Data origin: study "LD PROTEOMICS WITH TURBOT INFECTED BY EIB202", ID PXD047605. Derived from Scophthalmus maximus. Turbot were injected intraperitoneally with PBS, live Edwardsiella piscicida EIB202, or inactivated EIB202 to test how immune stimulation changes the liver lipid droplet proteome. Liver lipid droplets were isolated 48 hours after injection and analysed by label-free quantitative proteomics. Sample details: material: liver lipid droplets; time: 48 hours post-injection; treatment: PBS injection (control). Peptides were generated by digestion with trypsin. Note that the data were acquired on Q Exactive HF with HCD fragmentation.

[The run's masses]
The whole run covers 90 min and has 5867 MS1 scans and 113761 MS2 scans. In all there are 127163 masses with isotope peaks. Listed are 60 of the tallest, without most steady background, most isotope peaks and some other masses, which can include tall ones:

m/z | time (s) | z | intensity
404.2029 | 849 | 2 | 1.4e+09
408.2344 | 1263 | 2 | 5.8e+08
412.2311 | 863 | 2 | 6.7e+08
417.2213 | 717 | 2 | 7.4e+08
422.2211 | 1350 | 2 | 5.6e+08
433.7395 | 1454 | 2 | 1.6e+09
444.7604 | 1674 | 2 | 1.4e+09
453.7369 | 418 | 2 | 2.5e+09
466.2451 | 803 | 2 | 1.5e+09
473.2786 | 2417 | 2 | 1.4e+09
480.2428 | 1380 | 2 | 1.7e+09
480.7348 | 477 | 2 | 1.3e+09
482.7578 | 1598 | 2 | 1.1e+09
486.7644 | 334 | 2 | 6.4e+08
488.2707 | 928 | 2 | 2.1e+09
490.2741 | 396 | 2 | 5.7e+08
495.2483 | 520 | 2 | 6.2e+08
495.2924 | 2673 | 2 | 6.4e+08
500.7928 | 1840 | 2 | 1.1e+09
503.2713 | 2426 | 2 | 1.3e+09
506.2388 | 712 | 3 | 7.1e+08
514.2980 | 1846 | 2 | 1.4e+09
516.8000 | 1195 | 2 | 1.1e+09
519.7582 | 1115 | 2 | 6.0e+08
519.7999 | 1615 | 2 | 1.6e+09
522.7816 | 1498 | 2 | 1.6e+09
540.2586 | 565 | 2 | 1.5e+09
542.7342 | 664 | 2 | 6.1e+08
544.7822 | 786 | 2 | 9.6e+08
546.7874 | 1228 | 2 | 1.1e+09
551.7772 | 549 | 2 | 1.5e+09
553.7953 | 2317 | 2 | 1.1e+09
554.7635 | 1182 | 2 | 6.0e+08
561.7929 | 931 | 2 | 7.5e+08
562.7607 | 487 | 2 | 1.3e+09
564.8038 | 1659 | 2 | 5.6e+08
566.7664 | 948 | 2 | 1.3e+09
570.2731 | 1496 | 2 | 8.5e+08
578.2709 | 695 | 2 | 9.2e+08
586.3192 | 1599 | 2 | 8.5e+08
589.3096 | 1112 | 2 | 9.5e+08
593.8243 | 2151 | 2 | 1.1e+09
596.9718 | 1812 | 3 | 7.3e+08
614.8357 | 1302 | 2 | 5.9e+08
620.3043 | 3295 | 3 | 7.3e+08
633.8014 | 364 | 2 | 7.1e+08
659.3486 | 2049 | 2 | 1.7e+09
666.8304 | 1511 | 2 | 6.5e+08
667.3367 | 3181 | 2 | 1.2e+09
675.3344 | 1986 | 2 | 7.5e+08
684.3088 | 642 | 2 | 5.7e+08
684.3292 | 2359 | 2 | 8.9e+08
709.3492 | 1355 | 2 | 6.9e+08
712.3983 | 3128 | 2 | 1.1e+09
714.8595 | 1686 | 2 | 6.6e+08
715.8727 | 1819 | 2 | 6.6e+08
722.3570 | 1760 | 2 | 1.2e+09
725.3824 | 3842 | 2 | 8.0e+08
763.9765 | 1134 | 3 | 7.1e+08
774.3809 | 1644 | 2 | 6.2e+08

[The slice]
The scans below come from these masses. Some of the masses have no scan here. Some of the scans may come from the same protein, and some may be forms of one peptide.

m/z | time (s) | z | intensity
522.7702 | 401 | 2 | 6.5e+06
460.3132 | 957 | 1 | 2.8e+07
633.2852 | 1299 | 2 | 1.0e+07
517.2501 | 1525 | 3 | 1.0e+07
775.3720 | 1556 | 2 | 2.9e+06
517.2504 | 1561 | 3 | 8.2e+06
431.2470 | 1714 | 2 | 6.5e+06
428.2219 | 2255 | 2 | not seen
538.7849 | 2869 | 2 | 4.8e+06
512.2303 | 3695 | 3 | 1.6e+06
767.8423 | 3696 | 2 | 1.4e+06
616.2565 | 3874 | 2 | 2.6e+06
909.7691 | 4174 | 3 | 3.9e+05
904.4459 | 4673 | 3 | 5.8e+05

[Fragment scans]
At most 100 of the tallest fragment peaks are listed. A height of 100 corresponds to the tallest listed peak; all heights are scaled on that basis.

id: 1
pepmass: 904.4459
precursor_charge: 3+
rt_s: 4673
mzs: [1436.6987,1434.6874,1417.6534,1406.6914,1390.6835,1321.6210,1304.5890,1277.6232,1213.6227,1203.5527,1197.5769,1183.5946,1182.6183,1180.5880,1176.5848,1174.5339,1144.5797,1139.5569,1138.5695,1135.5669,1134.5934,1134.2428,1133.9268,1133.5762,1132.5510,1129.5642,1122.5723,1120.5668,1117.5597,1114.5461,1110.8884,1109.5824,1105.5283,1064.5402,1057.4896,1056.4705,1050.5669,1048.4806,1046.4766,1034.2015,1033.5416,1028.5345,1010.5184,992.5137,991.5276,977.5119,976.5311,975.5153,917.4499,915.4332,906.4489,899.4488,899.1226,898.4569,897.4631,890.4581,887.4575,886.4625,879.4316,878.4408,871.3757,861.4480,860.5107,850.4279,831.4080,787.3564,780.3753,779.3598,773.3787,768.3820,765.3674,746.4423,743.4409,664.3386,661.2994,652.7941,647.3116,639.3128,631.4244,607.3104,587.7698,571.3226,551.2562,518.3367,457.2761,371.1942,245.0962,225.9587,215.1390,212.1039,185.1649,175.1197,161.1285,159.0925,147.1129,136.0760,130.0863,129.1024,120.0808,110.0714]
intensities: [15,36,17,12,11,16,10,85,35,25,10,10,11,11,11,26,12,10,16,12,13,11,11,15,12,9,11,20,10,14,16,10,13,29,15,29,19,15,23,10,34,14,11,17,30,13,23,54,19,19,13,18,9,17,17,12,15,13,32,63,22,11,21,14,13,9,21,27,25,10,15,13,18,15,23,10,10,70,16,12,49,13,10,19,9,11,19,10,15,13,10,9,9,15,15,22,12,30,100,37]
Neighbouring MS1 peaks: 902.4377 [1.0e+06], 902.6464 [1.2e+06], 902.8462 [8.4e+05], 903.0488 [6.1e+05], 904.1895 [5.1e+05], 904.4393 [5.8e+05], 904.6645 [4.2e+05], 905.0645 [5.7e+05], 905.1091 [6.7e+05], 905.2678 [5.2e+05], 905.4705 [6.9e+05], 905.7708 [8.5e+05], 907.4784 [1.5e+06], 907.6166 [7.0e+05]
Annotation:
ion	m/z
y1 +K	147.1129
y4 +PNV	457.2761
y5 +N	571.3226
y7 +SD	773.3787
y8 +L	886.4625
y9 +F	1033.5416
y11 +PM[Oxidation]	1277.6232
y11++	639.3128
b8	915.4332
b9 +M	1046.4766
b10 +Q	1174.5339
b10++	587.7698
b11 +F	1321.6210
b11++	661.2994
b12 +L	1434.6874
y1-H2O	129.1024
y1-NH3	130.0863
y11-CH4SO	1213.6227
b11-NH3	1304.5890
b11-NH3++	652.7941
b12-NH3	1417.6534
a12	1406.6914
immonium F	120.0808
Ranking:
1) QRPVGDDFMQFLPM[Oxidation]FLSDNPNVK (0.90)

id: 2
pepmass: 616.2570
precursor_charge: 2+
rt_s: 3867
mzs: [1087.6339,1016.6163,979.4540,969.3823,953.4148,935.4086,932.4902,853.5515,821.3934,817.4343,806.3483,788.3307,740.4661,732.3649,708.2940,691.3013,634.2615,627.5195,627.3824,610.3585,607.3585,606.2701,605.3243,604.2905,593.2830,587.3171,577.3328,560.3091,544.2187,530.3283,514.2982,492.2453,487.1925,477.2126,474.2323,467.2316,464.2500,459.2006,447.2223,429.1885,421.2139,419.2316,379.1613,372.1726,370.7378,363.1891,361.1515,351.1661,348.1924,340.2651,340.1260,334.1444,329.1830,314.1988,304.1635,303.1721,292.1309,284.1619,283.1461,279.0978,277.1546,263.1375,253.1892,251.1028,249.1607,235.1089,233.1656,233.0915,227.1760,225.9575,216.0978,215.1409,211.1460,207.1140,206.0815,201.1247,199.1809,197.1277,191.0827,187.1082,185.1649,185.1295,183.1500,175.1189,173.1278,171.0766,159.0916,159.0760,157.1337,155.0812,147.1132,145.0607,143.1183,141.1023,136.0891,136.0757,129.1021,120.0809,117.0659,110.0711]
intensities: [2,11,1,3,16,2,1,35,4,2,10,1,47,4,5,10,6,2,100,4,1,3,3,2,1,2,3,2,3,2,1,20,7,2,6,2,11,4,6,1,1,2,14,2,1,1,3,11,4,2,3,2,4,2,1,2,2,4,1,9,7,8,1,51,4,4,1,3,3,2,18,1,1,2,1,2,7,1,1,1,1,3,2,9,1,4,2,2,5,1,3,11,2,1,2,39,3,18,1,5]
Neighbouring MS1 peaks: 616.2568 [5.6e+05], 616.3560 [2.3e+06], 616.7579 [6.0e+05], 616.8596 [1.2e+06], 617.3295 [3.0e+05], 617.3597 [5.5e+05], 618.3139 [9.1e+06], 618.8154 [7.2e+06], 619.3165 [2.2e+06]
Annotation:
ion	m/z
y2 +PF	263.1375
y4 +FG	467.2316
y5 +H	604.2905
y7 +DS	806.3483
y8 +F	953.4148
y8++	477.2126
b2 +DY	279.0978
b8	969.3823
y7-H2O	788.3307
y8-H2O	935.4086
a2	251.1028
internal DSH	340.1260
internal SHFG	429.1885
internal FDSH	487.1925
immonium H	110.0711
immonium F	120.0809
immonium Y	136.0757
Ranking:
1) DYFDSHFGPF (0.40)

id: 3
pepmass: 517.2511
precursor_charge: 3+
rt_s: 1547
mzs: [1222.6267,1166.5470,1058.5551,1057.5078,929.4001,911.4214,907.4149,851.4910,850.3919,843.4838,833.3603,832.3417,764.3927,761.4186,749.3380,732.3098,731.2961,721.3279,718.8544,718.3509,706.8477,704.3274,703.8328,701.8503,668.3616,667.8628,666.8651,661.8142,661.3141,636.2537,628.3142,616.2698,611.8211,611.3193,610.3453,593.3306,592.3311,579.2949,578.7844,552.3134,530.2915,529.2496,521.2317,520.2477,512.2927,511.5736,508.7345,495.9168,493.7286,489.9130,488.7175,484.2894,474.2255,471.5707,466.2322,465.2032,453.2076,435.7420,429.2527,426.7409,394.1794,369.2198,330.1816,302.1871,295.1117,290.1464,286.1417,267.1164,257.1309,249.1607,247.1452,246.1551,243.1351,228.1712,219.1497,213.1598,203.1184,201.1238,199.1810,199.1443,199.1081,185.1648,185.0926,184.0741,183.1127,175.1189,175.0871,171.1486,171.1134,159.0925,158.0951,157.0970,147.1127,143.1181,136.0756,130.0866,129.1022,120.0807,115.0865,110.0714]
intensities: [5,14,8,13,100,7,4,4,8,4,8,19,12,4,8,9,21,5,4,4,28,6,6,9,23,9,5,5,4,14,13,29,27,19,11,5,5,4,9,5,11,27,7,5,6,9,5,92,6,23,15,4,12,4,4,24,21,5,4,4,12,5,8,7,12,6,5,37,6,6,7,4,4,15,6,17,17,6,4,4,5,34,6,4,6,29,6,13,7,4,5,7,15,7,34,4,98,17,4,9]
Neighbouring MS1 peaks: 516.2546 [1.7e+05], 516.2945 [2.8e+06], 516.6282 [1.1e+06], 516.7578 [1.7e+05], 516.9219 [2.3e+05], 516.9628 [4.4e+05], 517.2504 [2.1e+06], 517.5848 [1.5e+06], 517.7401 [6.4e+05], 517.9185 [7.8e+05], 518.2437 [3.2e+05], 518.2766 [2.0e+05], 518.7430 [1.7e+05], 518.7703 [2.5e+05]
Annotation:
ion	m/z
y1 +R	175.1189
y2 +D	290.1464
y3 +Y	453.2076
y4 +Y	616.2698
y5 +D	731.2961
y6 +T	832.3417
y7 +P	929.4001
y7++	465.2032
y8 +K	1057.5078
y8++	529.2496
y9++ +V	578.7844
y10++ +V	628.3142
y11++ +F	701.8503
b2 +M[Oxidation]F	295.1117
b3 +V	394.1794
y1-NH3	158.0951
y8-H2O++	520.2477
b3-CH4SO	330.1816
a2	267.1164
p-CH4SO+++	495.9168
p-NH3+++	511.5736
immonium F	120.0807
immonium Y	136.0756
Ranking:
1) M[Oxidation]FVVKPTDYYDR (0.99)

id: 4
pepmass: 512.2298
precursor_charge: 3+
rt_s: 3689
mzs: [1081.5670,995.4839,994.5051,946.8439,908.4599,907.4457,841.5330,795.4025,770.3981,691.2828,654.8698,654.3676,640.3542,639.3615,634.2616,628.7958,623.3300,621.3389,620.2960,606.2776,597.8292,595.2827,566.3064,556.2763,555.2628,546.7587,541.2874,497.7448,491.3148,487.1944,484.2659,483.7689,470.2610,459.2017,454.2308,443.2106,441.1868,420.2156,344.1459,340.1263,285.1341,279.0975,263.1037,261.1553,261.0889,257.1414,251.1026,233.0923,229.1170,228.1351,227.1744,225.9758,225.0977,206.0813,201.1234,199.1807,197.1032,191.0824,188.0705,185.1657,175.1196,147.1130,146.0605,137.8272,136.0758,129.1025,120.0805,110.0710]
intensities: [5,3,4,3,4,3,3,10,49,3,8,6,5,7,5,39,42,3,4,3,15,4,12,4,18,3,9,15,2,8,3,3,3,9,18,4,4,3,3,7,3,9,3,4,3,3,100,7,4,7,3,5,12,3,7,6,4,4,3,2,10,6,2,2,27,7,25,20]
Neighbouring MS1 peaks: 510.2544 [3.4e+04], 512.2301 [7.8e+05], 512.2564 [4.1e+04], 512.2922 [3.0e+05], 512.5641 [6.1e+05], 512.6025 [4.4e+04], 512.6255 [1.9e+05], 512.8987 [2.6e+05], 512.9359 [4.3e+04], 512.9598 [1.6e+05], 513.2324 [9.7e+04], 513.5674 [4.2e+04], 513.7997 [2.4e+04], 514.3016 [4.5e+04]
Annotation:
ion	m/z
y1 +R	175.1196
y4 +PFF	566.3064
y5 +G	623.3300
y6 +F	770.3981
y7 +H	907.4457
y7++	454.2308
y8 +S	994.5051
y8++	497.7448
y9++ +D	555.2628
y10++ +F	628.7958
b2 +DY	279.0975
y9-NH3++	546.7587
b2-H2O	261.0889
a2	251.1026
internal SH-CO	197.1032
internal SH	225.0977
internal HF-CO	257.1414
internal FD	263.1037
internal HF	285.1341
internal DSH	340.1263
internal FDSH	487.1944
immonium H	110.0710
immonium F	120.0805
immonium Y	136.0758
Ranking:
1) DYFDSHFGPFFR (0.99)

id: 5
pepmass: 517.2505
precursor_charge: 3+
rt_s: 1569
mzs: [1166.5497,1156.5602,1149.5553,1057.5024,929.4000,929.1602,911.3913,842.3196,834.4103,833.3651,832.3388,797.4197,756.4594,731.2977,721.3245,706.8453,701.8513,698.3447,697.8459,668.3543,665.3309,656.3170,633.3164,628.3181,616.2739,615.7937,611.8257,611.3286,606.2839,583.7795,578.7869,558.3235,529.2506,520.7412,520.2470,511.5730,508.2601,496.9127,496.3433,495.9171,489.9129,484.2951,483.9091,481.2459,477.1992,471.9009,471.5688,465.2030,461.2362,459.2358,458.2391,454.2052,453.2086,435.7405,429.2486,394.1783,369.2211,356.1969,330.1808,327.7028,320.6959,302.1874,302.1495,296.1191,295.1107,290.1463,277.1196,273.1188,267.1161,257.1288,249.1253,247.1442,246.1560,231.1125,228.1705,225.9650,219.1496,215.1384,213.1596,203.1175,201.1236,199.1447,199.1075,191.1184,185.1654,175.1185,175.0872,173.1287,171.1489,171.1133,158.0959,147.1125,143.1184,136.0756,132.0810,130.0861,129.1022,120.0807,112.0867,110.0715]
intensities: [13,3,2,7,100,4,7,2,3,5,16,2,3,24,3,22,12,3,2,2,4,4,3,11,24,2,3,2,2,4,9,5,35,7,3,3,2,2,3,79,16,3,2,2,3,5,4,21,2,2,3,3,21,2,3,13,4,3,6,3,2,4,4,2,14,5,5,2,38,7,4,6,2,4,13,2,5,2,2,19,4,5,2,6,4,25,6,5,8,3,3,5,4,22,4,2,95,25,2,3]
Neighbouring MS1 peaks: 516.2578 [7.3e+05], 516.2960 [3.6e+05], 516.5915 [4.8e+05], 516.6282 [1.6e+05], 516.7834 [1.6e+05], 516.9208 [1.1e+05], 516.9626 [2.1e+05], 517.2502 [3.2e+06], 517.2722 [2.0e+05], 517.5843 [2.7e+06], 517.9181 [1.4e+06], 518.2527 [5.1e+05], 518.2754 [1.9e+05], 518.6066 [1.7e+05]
The same precursor as scan 3 and at about the same time. Recurring here: that scan's y6, y7, y7++, y8, y8++, y9++, y10++ and y11++.
Annotation:
ion	m/z
y1 +R	175.1185
y2 +D	290.1463
y3 +Y	453.2086
y4 +Y	616.2739
y5 +D	731.2977
y6 +T	832.3388
y7 +P	929.4000
y7++	465.2030
y8 +K	1057.5024
y8++	529.2506
y9 +V	1156.5602
y9++	578.7869
y10++ +V	628.3181
y11++ +F	701.8513
b2 +M[Oxidation]F	295.1107
b3 +V	394.1783
y2-NH3	273.1188
y7-H2O	911.3913
y8-H2O++	520.2470
y8-NH3++	520.7412
b2-CH4SO	231.1125
b3-CH4SO	330.1808
b4-CH4SO	429.2486
a2	267.1161
p-CH4SO+++	495.9171
p-NH3+++	511.5730
internal PT-CO	171.1133
internal VV-CO	171.1489
internal PT	199.1075
internal VV	199.1447
internal FV-CO	219.1496
internal VK	228.1705
internal FV	247.1442
internal PTDY	477.1992
immonium R-NH3	112.0867
immonium F	120.0807
immonium Y	136.0756
Ranking:
1) M[Oxidation]FVVKPTDYYDR (0.99)

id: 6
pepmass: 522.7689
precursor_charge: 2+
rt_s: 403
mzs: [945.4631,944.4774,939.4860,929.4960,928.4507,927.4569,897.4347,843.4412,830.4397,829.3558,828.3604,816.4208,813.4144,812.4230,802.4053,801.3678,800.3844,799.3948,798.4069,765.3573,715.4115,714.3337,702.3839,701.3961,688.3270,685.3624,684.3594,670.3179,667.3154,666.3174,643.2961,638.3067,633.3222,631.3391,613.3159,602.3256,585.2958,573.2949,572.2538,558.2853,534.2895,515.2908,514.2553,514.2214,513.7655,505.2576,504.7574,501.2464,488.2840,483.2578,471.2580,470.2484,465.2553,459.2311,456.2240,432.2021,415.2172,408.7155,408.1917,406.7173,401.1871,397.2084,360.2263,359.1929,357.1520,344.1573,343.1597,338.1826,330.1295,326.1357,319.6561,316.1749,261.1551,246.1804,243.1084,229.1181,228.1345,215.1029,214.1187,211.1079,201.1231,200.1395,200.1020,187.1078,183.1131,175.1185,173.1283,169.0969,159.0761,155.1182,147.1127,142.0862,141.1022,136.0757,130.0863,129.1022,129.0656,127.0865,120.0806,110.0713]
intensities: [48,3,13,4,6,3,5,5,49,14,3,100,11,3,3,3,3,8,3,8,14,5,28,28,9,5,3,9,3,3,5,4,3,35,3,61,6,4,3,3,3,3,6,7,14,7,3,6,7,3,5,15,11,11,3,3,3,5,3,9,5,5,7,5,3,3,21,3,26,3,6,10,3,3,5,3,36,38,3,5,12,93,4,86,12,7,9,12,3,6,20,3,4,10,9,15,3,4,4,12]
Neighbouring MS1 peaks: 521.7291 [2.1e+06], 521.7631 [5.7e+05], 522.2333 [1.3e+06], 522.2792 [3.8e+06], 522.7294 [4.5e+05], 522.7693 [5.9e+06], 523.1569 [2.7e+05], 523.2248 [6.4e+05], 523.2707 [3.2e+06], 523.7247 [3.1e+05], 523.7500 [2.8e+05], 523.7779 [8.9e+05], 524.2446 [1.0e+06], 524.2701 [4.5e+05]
Annotation:
ion	m/z
y1 +K	147.1127
y2 +V	246.1804
y3 +N	360.2263
y5 +SS	534.2895
y6 +P	631.3391
y6++	316.1749
y7 +A	702.3839
y8 +Q	830.4397
y9 +V	929.4960
y9++	465.2553
b2 +DV	215.1029
b3 +Q	343.1597
y1-H2O	129.1022
y1-NH3	130.0863
y7-H2O	684.3594
y7-NH3	685.3624
y8-H2O	812.4230
y8-NH3	813.4144
y8-H2O++	406.7173
b3-NH3	326.1357
b7-H2O	667.3154
a2	187.1078
p-H2O++	513.7655
p-NH3++	514.2553
Ranking:
1) DVQAPSSNVK (0.99)
Looks chimeric with: NLDVSRPDK (2+), giving b2 228.1345, y3 359.1929, y4 515.2908, y5 602.3256, y6 701.3961, y7 816.4208

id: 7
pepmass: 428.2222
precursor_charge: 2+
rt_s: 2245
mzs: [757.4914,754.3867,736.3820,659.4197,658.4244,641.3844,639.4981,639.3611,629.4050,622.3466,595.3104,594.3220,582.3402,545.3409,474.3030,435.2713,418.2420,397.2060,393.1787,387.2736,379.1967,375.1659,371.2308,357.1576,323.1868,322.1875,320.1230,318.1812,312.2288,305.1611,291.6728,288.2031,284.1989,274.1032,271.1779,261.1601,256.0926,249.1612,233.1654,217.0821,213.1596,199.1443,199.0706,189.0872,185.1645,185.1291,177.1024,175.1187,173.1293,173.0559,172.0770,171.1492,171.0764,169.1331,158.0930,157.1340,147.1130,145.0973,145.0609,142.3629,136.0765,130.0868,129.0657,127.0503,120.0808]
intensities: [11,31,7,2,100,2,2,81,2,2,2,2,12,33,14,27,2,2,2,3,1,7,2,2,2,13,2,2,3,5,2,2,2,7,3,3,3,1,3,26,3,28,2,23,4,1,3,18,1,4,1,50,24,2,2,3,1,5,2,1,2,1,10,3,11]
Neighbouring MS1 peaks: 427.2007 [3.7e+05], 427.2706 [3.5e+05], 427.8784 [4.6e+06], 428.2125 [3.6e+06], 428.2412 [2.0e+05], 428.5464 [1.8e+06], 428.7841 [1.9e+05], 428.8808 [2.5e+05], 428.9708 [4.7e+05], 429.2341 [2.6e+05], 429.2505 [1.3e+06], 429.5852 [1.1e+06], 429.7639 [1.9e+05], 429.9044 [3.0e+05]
Annotation:
ion	m/z
y1 +R	175.1187
y2 +F	322.1875
y3 +L	435.2713
y4 +F	582.3402
y4++	291.6728
y5 +G	639.3611
y6 +D	754.3867
b2 +TD	217.0821
b3 +G	274.1032
y1-NH3	158.0930
y2-NH3	305.1611
y3-NH3	418.2420
y6-H2O	736.3820
b2-H2O	199.0706
b3-H2O	256.0926
a2	189.0872
internal DG-CO	145.0609
internal DG	173.0559
internal FL-CO	233.1654
internal FL	261.1601
internal GFL	318.1812
internal DGF	320.1230
immonium F	120.0808
Ranking:
1) TDGFLFR (0.99)
Looks chimeric with: VVLASVLR (2+), giving b2 199.1443, y2 288.2031, b3 312.2288, y3 387.2736, y4 474.3030, y5 545.3409, y6 658.4244, y7 757.4914

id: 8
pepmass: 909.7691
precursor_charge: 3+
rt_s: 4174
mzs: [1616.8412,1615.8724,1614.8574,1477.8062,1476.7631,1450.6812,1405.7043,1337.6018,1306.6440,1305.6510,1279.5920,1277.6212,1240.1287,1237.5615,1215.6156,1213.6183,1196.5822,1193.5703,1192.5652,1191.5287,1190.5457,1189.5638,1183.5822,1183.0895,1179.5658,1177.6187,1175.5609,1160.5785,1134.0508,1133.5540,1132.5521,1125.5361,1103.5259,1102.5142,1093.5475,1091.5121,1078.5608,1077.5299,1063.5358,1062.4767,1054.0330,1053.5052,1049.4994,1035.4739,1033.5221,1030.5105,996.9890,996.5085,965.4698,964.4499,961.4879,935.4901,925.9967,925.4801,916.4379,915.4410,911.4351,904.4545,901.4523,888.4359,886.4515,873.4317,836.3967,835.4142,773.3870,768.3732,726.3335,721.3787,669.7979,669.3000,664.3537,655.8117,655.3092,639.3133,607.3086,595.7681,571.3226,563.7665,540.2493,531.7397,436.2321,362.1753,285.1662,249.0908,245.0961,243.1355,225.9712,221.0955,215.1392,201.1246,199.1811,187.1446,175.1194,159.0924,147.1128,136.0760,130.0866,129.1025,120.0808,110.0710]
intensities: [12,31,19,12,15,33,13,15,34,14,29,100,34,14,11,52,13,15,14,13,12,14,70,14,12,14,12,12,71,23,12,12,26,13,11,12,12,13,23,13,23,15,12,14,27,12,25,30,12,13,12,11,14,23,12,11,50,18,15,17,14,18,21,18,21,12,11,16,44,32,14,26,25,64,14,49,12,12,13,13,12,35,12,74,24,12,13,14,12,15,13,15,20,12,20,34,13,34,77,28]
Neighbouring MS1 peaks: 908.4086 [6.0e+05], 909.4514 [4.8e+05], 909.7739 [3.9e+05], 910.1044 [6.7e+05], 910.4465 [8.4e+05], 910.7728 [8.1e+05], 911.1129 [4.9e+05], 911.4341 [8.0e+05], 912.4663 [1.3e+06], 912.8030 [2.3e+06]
Relative to scan 1, the neutral mass is about 15.97 Da heavier. Recurring here: scan 1's b8, y1, y5, y7, y8, y9, y11 and y11++. Moved by the same mass, divided by the ion's charge: that scan's b10++ to 595.7681, b11 to 1337.6018, b11++ to 669.3000, b12 to 1450.6812.
Annotation:
ion	m/z
y1 +K	147.1128
y5	571.3226
y7 +SD	773.3870
y8 +L	886.4515
y9 +F	1033.5221
y11 +PM[Oxidation]	1277.6212
y11++	639.3133
b2 +QR	285.1662
b7	768.3732
b8 +F	915.4410
b9 +M[Oxidation]	1062.4767
b9++	531.7397
b10 +Q	1190.5457
b10++	595.7681
b11 +F	1337.6018
b11++	669.3000
b12 +L	1450.6812
y1-H2O	129.1025
y1-NH3	130.0866
y11-CH4SO	1213.6183
p-CH4SO+++	888.4359
immonium F	120.0808
b11++ isotope	669.7979
b8 isotope	916.4379
Ranking:
1) QRPVGDDFM[Oxidation]QFLPM[Oxidation]FLSDNPNVK (0.99)
Looks chimeric with: M[Oxidation]TLVC[Carbamidomethyl]DAAPHPLVLDLQGDLDNFR (3+), giving y1 175.1194, b2 249.0908, b3 362.1753, y3 436.2321, y7 836.3967, y8 964.4499, y9 1077.5299, y10 1192.5652, y11 1305.6510, y14 1614.8574

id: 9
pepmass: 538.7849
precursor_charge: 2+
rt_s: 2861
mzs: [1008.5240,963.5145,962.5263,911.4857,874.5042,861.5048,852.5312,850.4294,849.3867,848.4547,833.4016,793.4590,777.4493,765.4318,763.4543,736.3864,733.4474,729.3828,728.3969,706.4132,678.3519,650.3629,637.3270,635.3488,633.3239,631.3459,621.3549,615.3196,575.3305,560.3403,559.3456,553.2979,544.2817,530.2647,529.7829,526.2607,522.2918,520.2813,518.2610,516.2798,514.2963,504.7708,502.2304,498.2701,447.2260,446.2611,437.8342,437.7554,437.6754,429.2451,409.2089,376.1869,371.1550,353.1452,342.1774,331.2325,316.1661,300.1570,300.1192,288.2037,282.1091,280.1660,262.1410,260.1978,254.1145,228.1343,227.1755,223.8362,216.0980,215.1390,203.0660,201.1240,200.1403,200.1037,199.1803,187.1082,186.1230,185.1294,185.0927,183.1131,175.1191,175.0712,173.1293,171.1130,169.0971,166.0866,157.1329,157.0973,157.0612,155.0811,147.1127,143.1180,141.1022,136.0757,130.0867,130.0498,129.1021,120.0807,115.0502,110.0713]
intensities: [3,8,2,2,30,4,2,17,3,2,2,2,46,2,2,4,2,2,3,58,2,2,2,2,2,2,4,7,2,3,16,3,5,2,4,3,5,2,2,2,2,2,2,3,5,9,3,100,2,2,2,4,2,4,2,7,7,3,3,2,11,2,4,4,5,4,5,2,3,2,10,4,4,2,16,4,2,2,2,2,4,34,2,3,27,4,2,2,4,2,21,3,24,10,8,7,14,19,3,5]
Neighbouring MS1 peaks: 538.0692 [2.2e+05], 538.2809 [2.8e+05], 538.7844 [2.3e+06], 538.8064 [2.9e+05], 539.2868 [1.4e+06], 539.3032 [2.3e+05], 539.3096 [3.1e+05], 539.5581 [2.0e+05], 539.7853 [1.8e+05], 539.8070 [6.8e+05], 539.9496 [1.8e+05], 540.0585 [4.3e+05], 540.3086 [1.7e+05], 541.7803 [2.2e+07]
Annotation:
ion	m/z
y1 +K	147.1127
y2 +L	260.1978
y3 +A	331.2325
y4 +D	446.2611
y5 +I	559.3456
y6 +F	706.4132
y7 +A	777.4493
y8 +P	874.5042
y8++	437.7554
b2 +DS	203.0660
b3 +P	300.1192
b4 +A	371.1550
y1-H2O	129.1021
y1-NH3	130.0867
y8-NH3++	429.2451
b3-H2O	282.1091
b4-H2O	353.1452
a2	175.0712
p-H2O++	529.7829
internal PA-CO	141.1022
internal SP-CO	157.0973
internal AL-CO	157.1329
internal PA	169.0971
internal SP	185.0927
internal AL	185.1294
internal IDA	300.1570
internal PAF	316.1661
internal FID	376.1869
internal AFID	447.2260
immonium F	120.0807
Ranking:
1) DSPAFIDALK (0.99)

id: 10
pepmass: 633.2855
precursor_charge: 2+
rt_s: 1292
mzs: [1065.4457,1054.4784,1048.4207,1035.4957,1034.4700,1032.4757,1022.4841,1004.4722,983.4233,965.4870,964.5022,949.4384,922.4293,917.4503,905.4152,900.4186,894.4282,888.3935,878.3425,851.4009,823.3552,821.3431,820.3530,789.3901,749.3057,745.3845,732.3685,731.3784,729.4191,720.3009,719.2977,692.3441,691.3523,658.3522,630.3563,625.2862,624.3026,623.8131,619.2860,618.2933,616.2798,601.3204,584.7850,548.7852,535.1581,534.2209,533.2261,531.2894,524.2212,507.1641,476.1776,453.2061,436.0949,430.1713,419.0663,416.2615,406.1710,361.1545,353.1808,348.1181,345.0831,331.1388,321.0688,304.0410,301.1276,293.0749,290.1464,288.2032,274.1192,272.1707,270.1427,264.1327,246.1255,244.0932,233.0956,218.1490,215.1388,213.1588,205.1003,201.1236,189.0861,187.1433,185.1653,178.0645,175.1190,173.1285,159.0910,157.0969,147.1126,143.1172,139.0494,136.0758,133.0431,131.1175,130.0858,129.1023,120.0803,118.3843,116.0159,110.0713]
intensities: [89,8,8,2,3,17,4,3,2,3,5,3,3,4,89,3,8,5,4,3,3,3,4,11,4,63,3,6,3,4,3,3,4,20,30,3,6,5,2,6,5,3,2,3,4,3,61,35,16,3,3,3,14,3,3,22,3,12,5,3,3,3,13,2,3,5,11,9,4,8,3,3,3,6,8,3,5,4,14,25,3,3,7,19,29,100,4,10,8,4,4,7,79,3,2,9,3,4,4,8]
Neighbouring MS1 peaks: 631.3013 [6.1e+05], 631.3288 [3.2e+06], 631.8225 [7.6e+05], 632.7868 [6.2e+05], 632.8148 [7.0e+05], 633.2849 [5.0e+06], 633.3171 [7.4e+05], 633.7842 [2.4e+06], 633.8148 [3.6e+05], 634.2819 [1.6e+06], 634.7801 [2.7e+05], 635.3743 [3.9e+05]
Annotation:
ion	m/z
y1 +R	175.1190
y2 +L	288.2032
y3 +Q	416.2615
y4 +D	531.2894
y5 +V	630.3563
y6 +D	745.3845
y7 +C[Carbamidomethyl]	905.4152
y7++	453.2061
y8 +C[Carbamidomethyl]	1065.4457
y8++	533.2261
b2 +SL	201.1236
b3 +C[Carbamidomethyl]	361.1545
y7-NH3	888.3935
y8-NH3	1048.4207
y8-H2O++	524.2212
a2	173.1285
internal DQ	244.0932
internal C[Carbamidomethyl]C[Carbamidomethyl]-CO	293.0749
internal C[Carbamidomethyl]C[Carbamidomethyl]	321.0688
internal C[Carbamidomethyl]C[Carbamidomethyl]D	436.0949
immonium C(cam)	133.0431
Ranking:
1) SLC[Carbamidomethyl]C[Carbamidomethyl]DVDQLR (0.99)
Looks chimeric with: TMDQMGSEIPR (2+), giving b2 233.0956, y2 272.1707, b4 476.1776, y6 658.3522, y7 789.3901, y8 917.4503, y9 1032.4757

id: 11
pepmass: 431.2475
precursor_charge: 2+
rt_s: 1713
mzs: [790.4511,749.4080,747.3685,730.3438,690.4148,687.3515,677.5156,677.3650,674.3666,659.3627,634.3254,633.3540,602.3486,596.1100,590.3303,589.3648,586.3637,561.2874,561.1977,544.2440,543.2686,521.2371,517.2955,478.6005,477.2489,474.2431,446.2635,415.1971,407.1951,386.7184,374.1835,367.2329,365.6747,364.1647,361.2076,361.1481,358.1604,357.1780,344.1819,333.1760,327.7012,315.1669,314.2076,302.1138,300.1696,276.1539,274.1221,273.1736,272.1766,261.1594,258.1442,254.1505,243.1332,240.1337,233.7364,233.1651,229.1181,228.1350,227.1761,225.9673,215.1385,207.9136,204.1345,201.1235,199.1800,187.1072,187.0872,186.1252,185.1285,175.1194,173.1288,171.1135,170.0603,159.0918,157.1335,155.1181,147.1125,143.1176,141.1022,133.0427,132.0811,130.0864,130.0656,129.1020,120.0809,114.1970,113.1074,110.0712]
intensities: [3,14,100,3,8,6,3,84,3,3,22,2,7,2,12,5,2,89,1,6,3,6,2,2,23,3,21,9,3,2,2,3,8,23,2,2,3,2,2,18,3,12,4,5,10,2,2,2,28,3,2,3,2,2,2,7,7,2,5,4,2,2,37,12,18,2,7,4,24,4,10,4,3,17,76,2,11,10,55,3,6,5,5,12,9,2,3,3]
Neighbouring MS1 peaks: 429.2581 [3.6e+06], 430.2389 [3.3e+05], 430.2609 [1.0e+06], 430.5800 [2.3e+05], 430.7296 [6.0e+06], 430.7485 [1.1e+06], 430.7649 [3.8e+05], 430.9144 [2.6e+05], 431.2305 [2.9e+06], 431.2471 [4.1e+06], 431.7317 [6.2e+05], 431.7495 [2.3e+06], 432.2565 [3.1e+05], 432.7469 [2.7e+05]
Annotation:
ion	m/z
y1 +K	147.1125
y2 +G	204.1345
y3 +C[Carbamidomethyl]	364.1647
y4 +L	477.2489
y5 +L	590.3303
y6 +S	677.3650
y7 +L	790.4511
b2 +AL	185.1285
y1-H2O	129.1020
y1-NH3	130.0864
y2-H2O	186.1252
y2-NH3	187.1072
y7-H2O++	386.7184
b3-H2O	254.1505
b4-H2O	367.2329
a2	157.1335
internal LSL	314.2076
immonium C(cam)	133.0427
Ranking:
1) ALSLLC[Carbamidomethyl]GK (0.99)

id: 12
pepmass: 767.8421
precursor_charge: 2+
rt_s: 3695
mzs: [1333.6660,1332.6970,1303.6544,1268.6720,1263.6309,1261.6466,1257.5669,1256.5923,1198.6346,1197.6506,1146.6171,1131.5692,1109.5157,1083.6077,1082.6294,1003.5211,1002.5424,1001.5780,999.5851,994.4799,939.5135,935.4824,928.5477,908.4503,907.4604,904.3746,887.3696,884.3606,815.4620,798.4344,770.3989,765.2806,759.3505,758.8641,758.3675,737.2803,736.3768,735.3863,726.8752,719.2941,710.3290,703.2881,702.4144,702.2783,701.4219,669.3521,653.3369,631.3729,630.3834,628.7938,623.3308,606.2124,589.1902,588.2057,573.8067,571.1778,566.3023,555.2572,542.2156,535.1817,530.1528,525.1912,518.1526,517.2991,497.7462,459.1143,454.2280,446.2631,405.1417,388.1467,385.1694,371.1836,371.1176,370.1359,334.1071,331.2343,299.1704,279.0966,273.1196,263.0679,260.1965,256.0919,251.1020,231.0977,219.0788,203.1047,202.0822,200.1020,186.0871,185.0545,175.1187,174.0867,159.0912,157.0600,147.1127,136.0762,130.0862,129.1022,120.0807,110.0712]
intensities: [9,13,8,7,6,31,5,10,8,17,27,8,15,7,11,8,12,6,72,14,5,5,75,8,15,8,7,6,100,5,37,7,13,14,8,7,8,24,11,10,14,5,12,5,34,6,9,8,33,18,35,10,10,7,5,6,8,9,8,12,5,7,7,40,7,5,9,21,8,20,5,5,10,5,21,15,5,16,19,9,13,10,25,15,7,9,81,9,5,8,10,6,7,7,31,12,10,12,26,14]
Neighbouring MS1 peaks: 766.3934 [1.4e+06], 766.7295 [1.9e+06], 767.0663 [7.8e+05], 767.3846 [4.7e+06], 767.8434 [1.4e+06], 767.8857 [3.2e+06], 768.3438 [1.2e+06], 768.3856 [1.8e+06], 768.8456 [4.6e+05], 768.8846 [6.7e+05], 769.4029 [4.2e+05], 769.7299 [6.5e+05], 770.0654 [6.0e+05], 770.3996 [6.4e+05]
Same neutral mass as scan 4, at another charge and at about the same time. Recurring here: scan 4's y4, y5, y6, y7, y7++, y8++, y9++ and y10++.
Annotation:
ion	m/z
y1 +R	175.1187
y4 +PFF	566.3023
y5 +G	623.3308
y6 +F	770.3989
y7 +H	907.4604
y7++	454.2280
y8 +S	994.4799
y8++	497.7462
y9 +D	1109.5157
y9++	555.2572
y10 +F	1256.5923
y10++	628.7938
y11++ +Y	710.3290
b2 +DY	279.0966
b6	765.2806
a2	251.1020
immonium H	110.0712
immonium F	120.0807
immonium Y	136.0762
Ranking:
1) DYFDSHFGPFFR (0.99)
Looks chimeric with: SNADM[Oxidation]ALNALADALK (2+), giving y1 147.1127, b2 202.0822, y2 260.1965, b3 273.1196, y3 331.2343, b4 388.1467, y4 446.2631, y5 517.2991, b5 535.1817, b6 606.2124, y6 630.3834, y7 701.4219, y8 815.4620, b9 904.3746, y9 928.5477, y10 999.5851, y11 1146.6171, y12 1261.6466

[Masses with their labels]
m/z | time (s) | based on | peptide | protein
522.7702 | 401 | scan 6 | DVQAPSSNVK | npc1
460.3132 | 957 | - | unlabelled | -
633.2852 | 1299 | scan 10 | SLC[Carbamidomethyl]C[Carbamidomethyl]DVDQLR | npc1
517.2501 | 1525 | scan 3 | M[Oxidation]FVVKPTDYYDR | NADH dehydrogenase [ubiquinone] 1 beta subcomplex subunit 5, mitochondrial (A0A2U9C2N0)
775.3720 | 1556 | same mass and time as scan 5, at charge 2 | M[Oxidation]FVVKPTDYYDR | NADH dehydrogenase [ubiquinone] 1 beta subcomplex subunit 5, mitochondrial (A0A2U9C2N0)
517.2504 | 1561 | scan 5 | M[Oxidation]FVVKPTDYYDR | NADH dehydrogenase [ubiquinone] 1 beta subcomplex subunit 5, mitochondrial (A0A2U9C2N0)
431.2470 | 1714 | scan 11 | ALSLLC[Carbamidomethyl]GK | npc1
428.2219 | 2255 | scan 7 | TDGFLFR | npc1
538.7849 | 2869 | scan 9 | DSPAFIDALK | npc1
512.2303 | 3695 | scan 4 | DYFDSHFGPFFR | npc1
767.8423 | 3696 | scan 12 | DYFDSHFGPFFR | npc1
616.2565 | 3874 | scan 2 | DYFDSHFGPF (only a guess) | npc1, if the peptide is right
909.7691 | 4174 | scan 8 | QRPVGDDFM[Oxidation]QFLPM[Oxidation]FLSDNPNVK | npc1
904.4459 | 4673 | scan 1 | QRPVGDDFMQFLPM[Oxidation]FLSDNPNVK | npc1

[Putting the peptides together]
- Scans 1, 4, 6, 7, 8, 9, 10, 11 and 12: 7 peptides of Niemann-Pick disease, type C1 (npc1, A0A8D3CK47). These scans cover residues 93-102, 173-190, 407-418, 819-825, 993-1015 and 1051-1060 of its 1277 residues. Scan 2 may belong here too.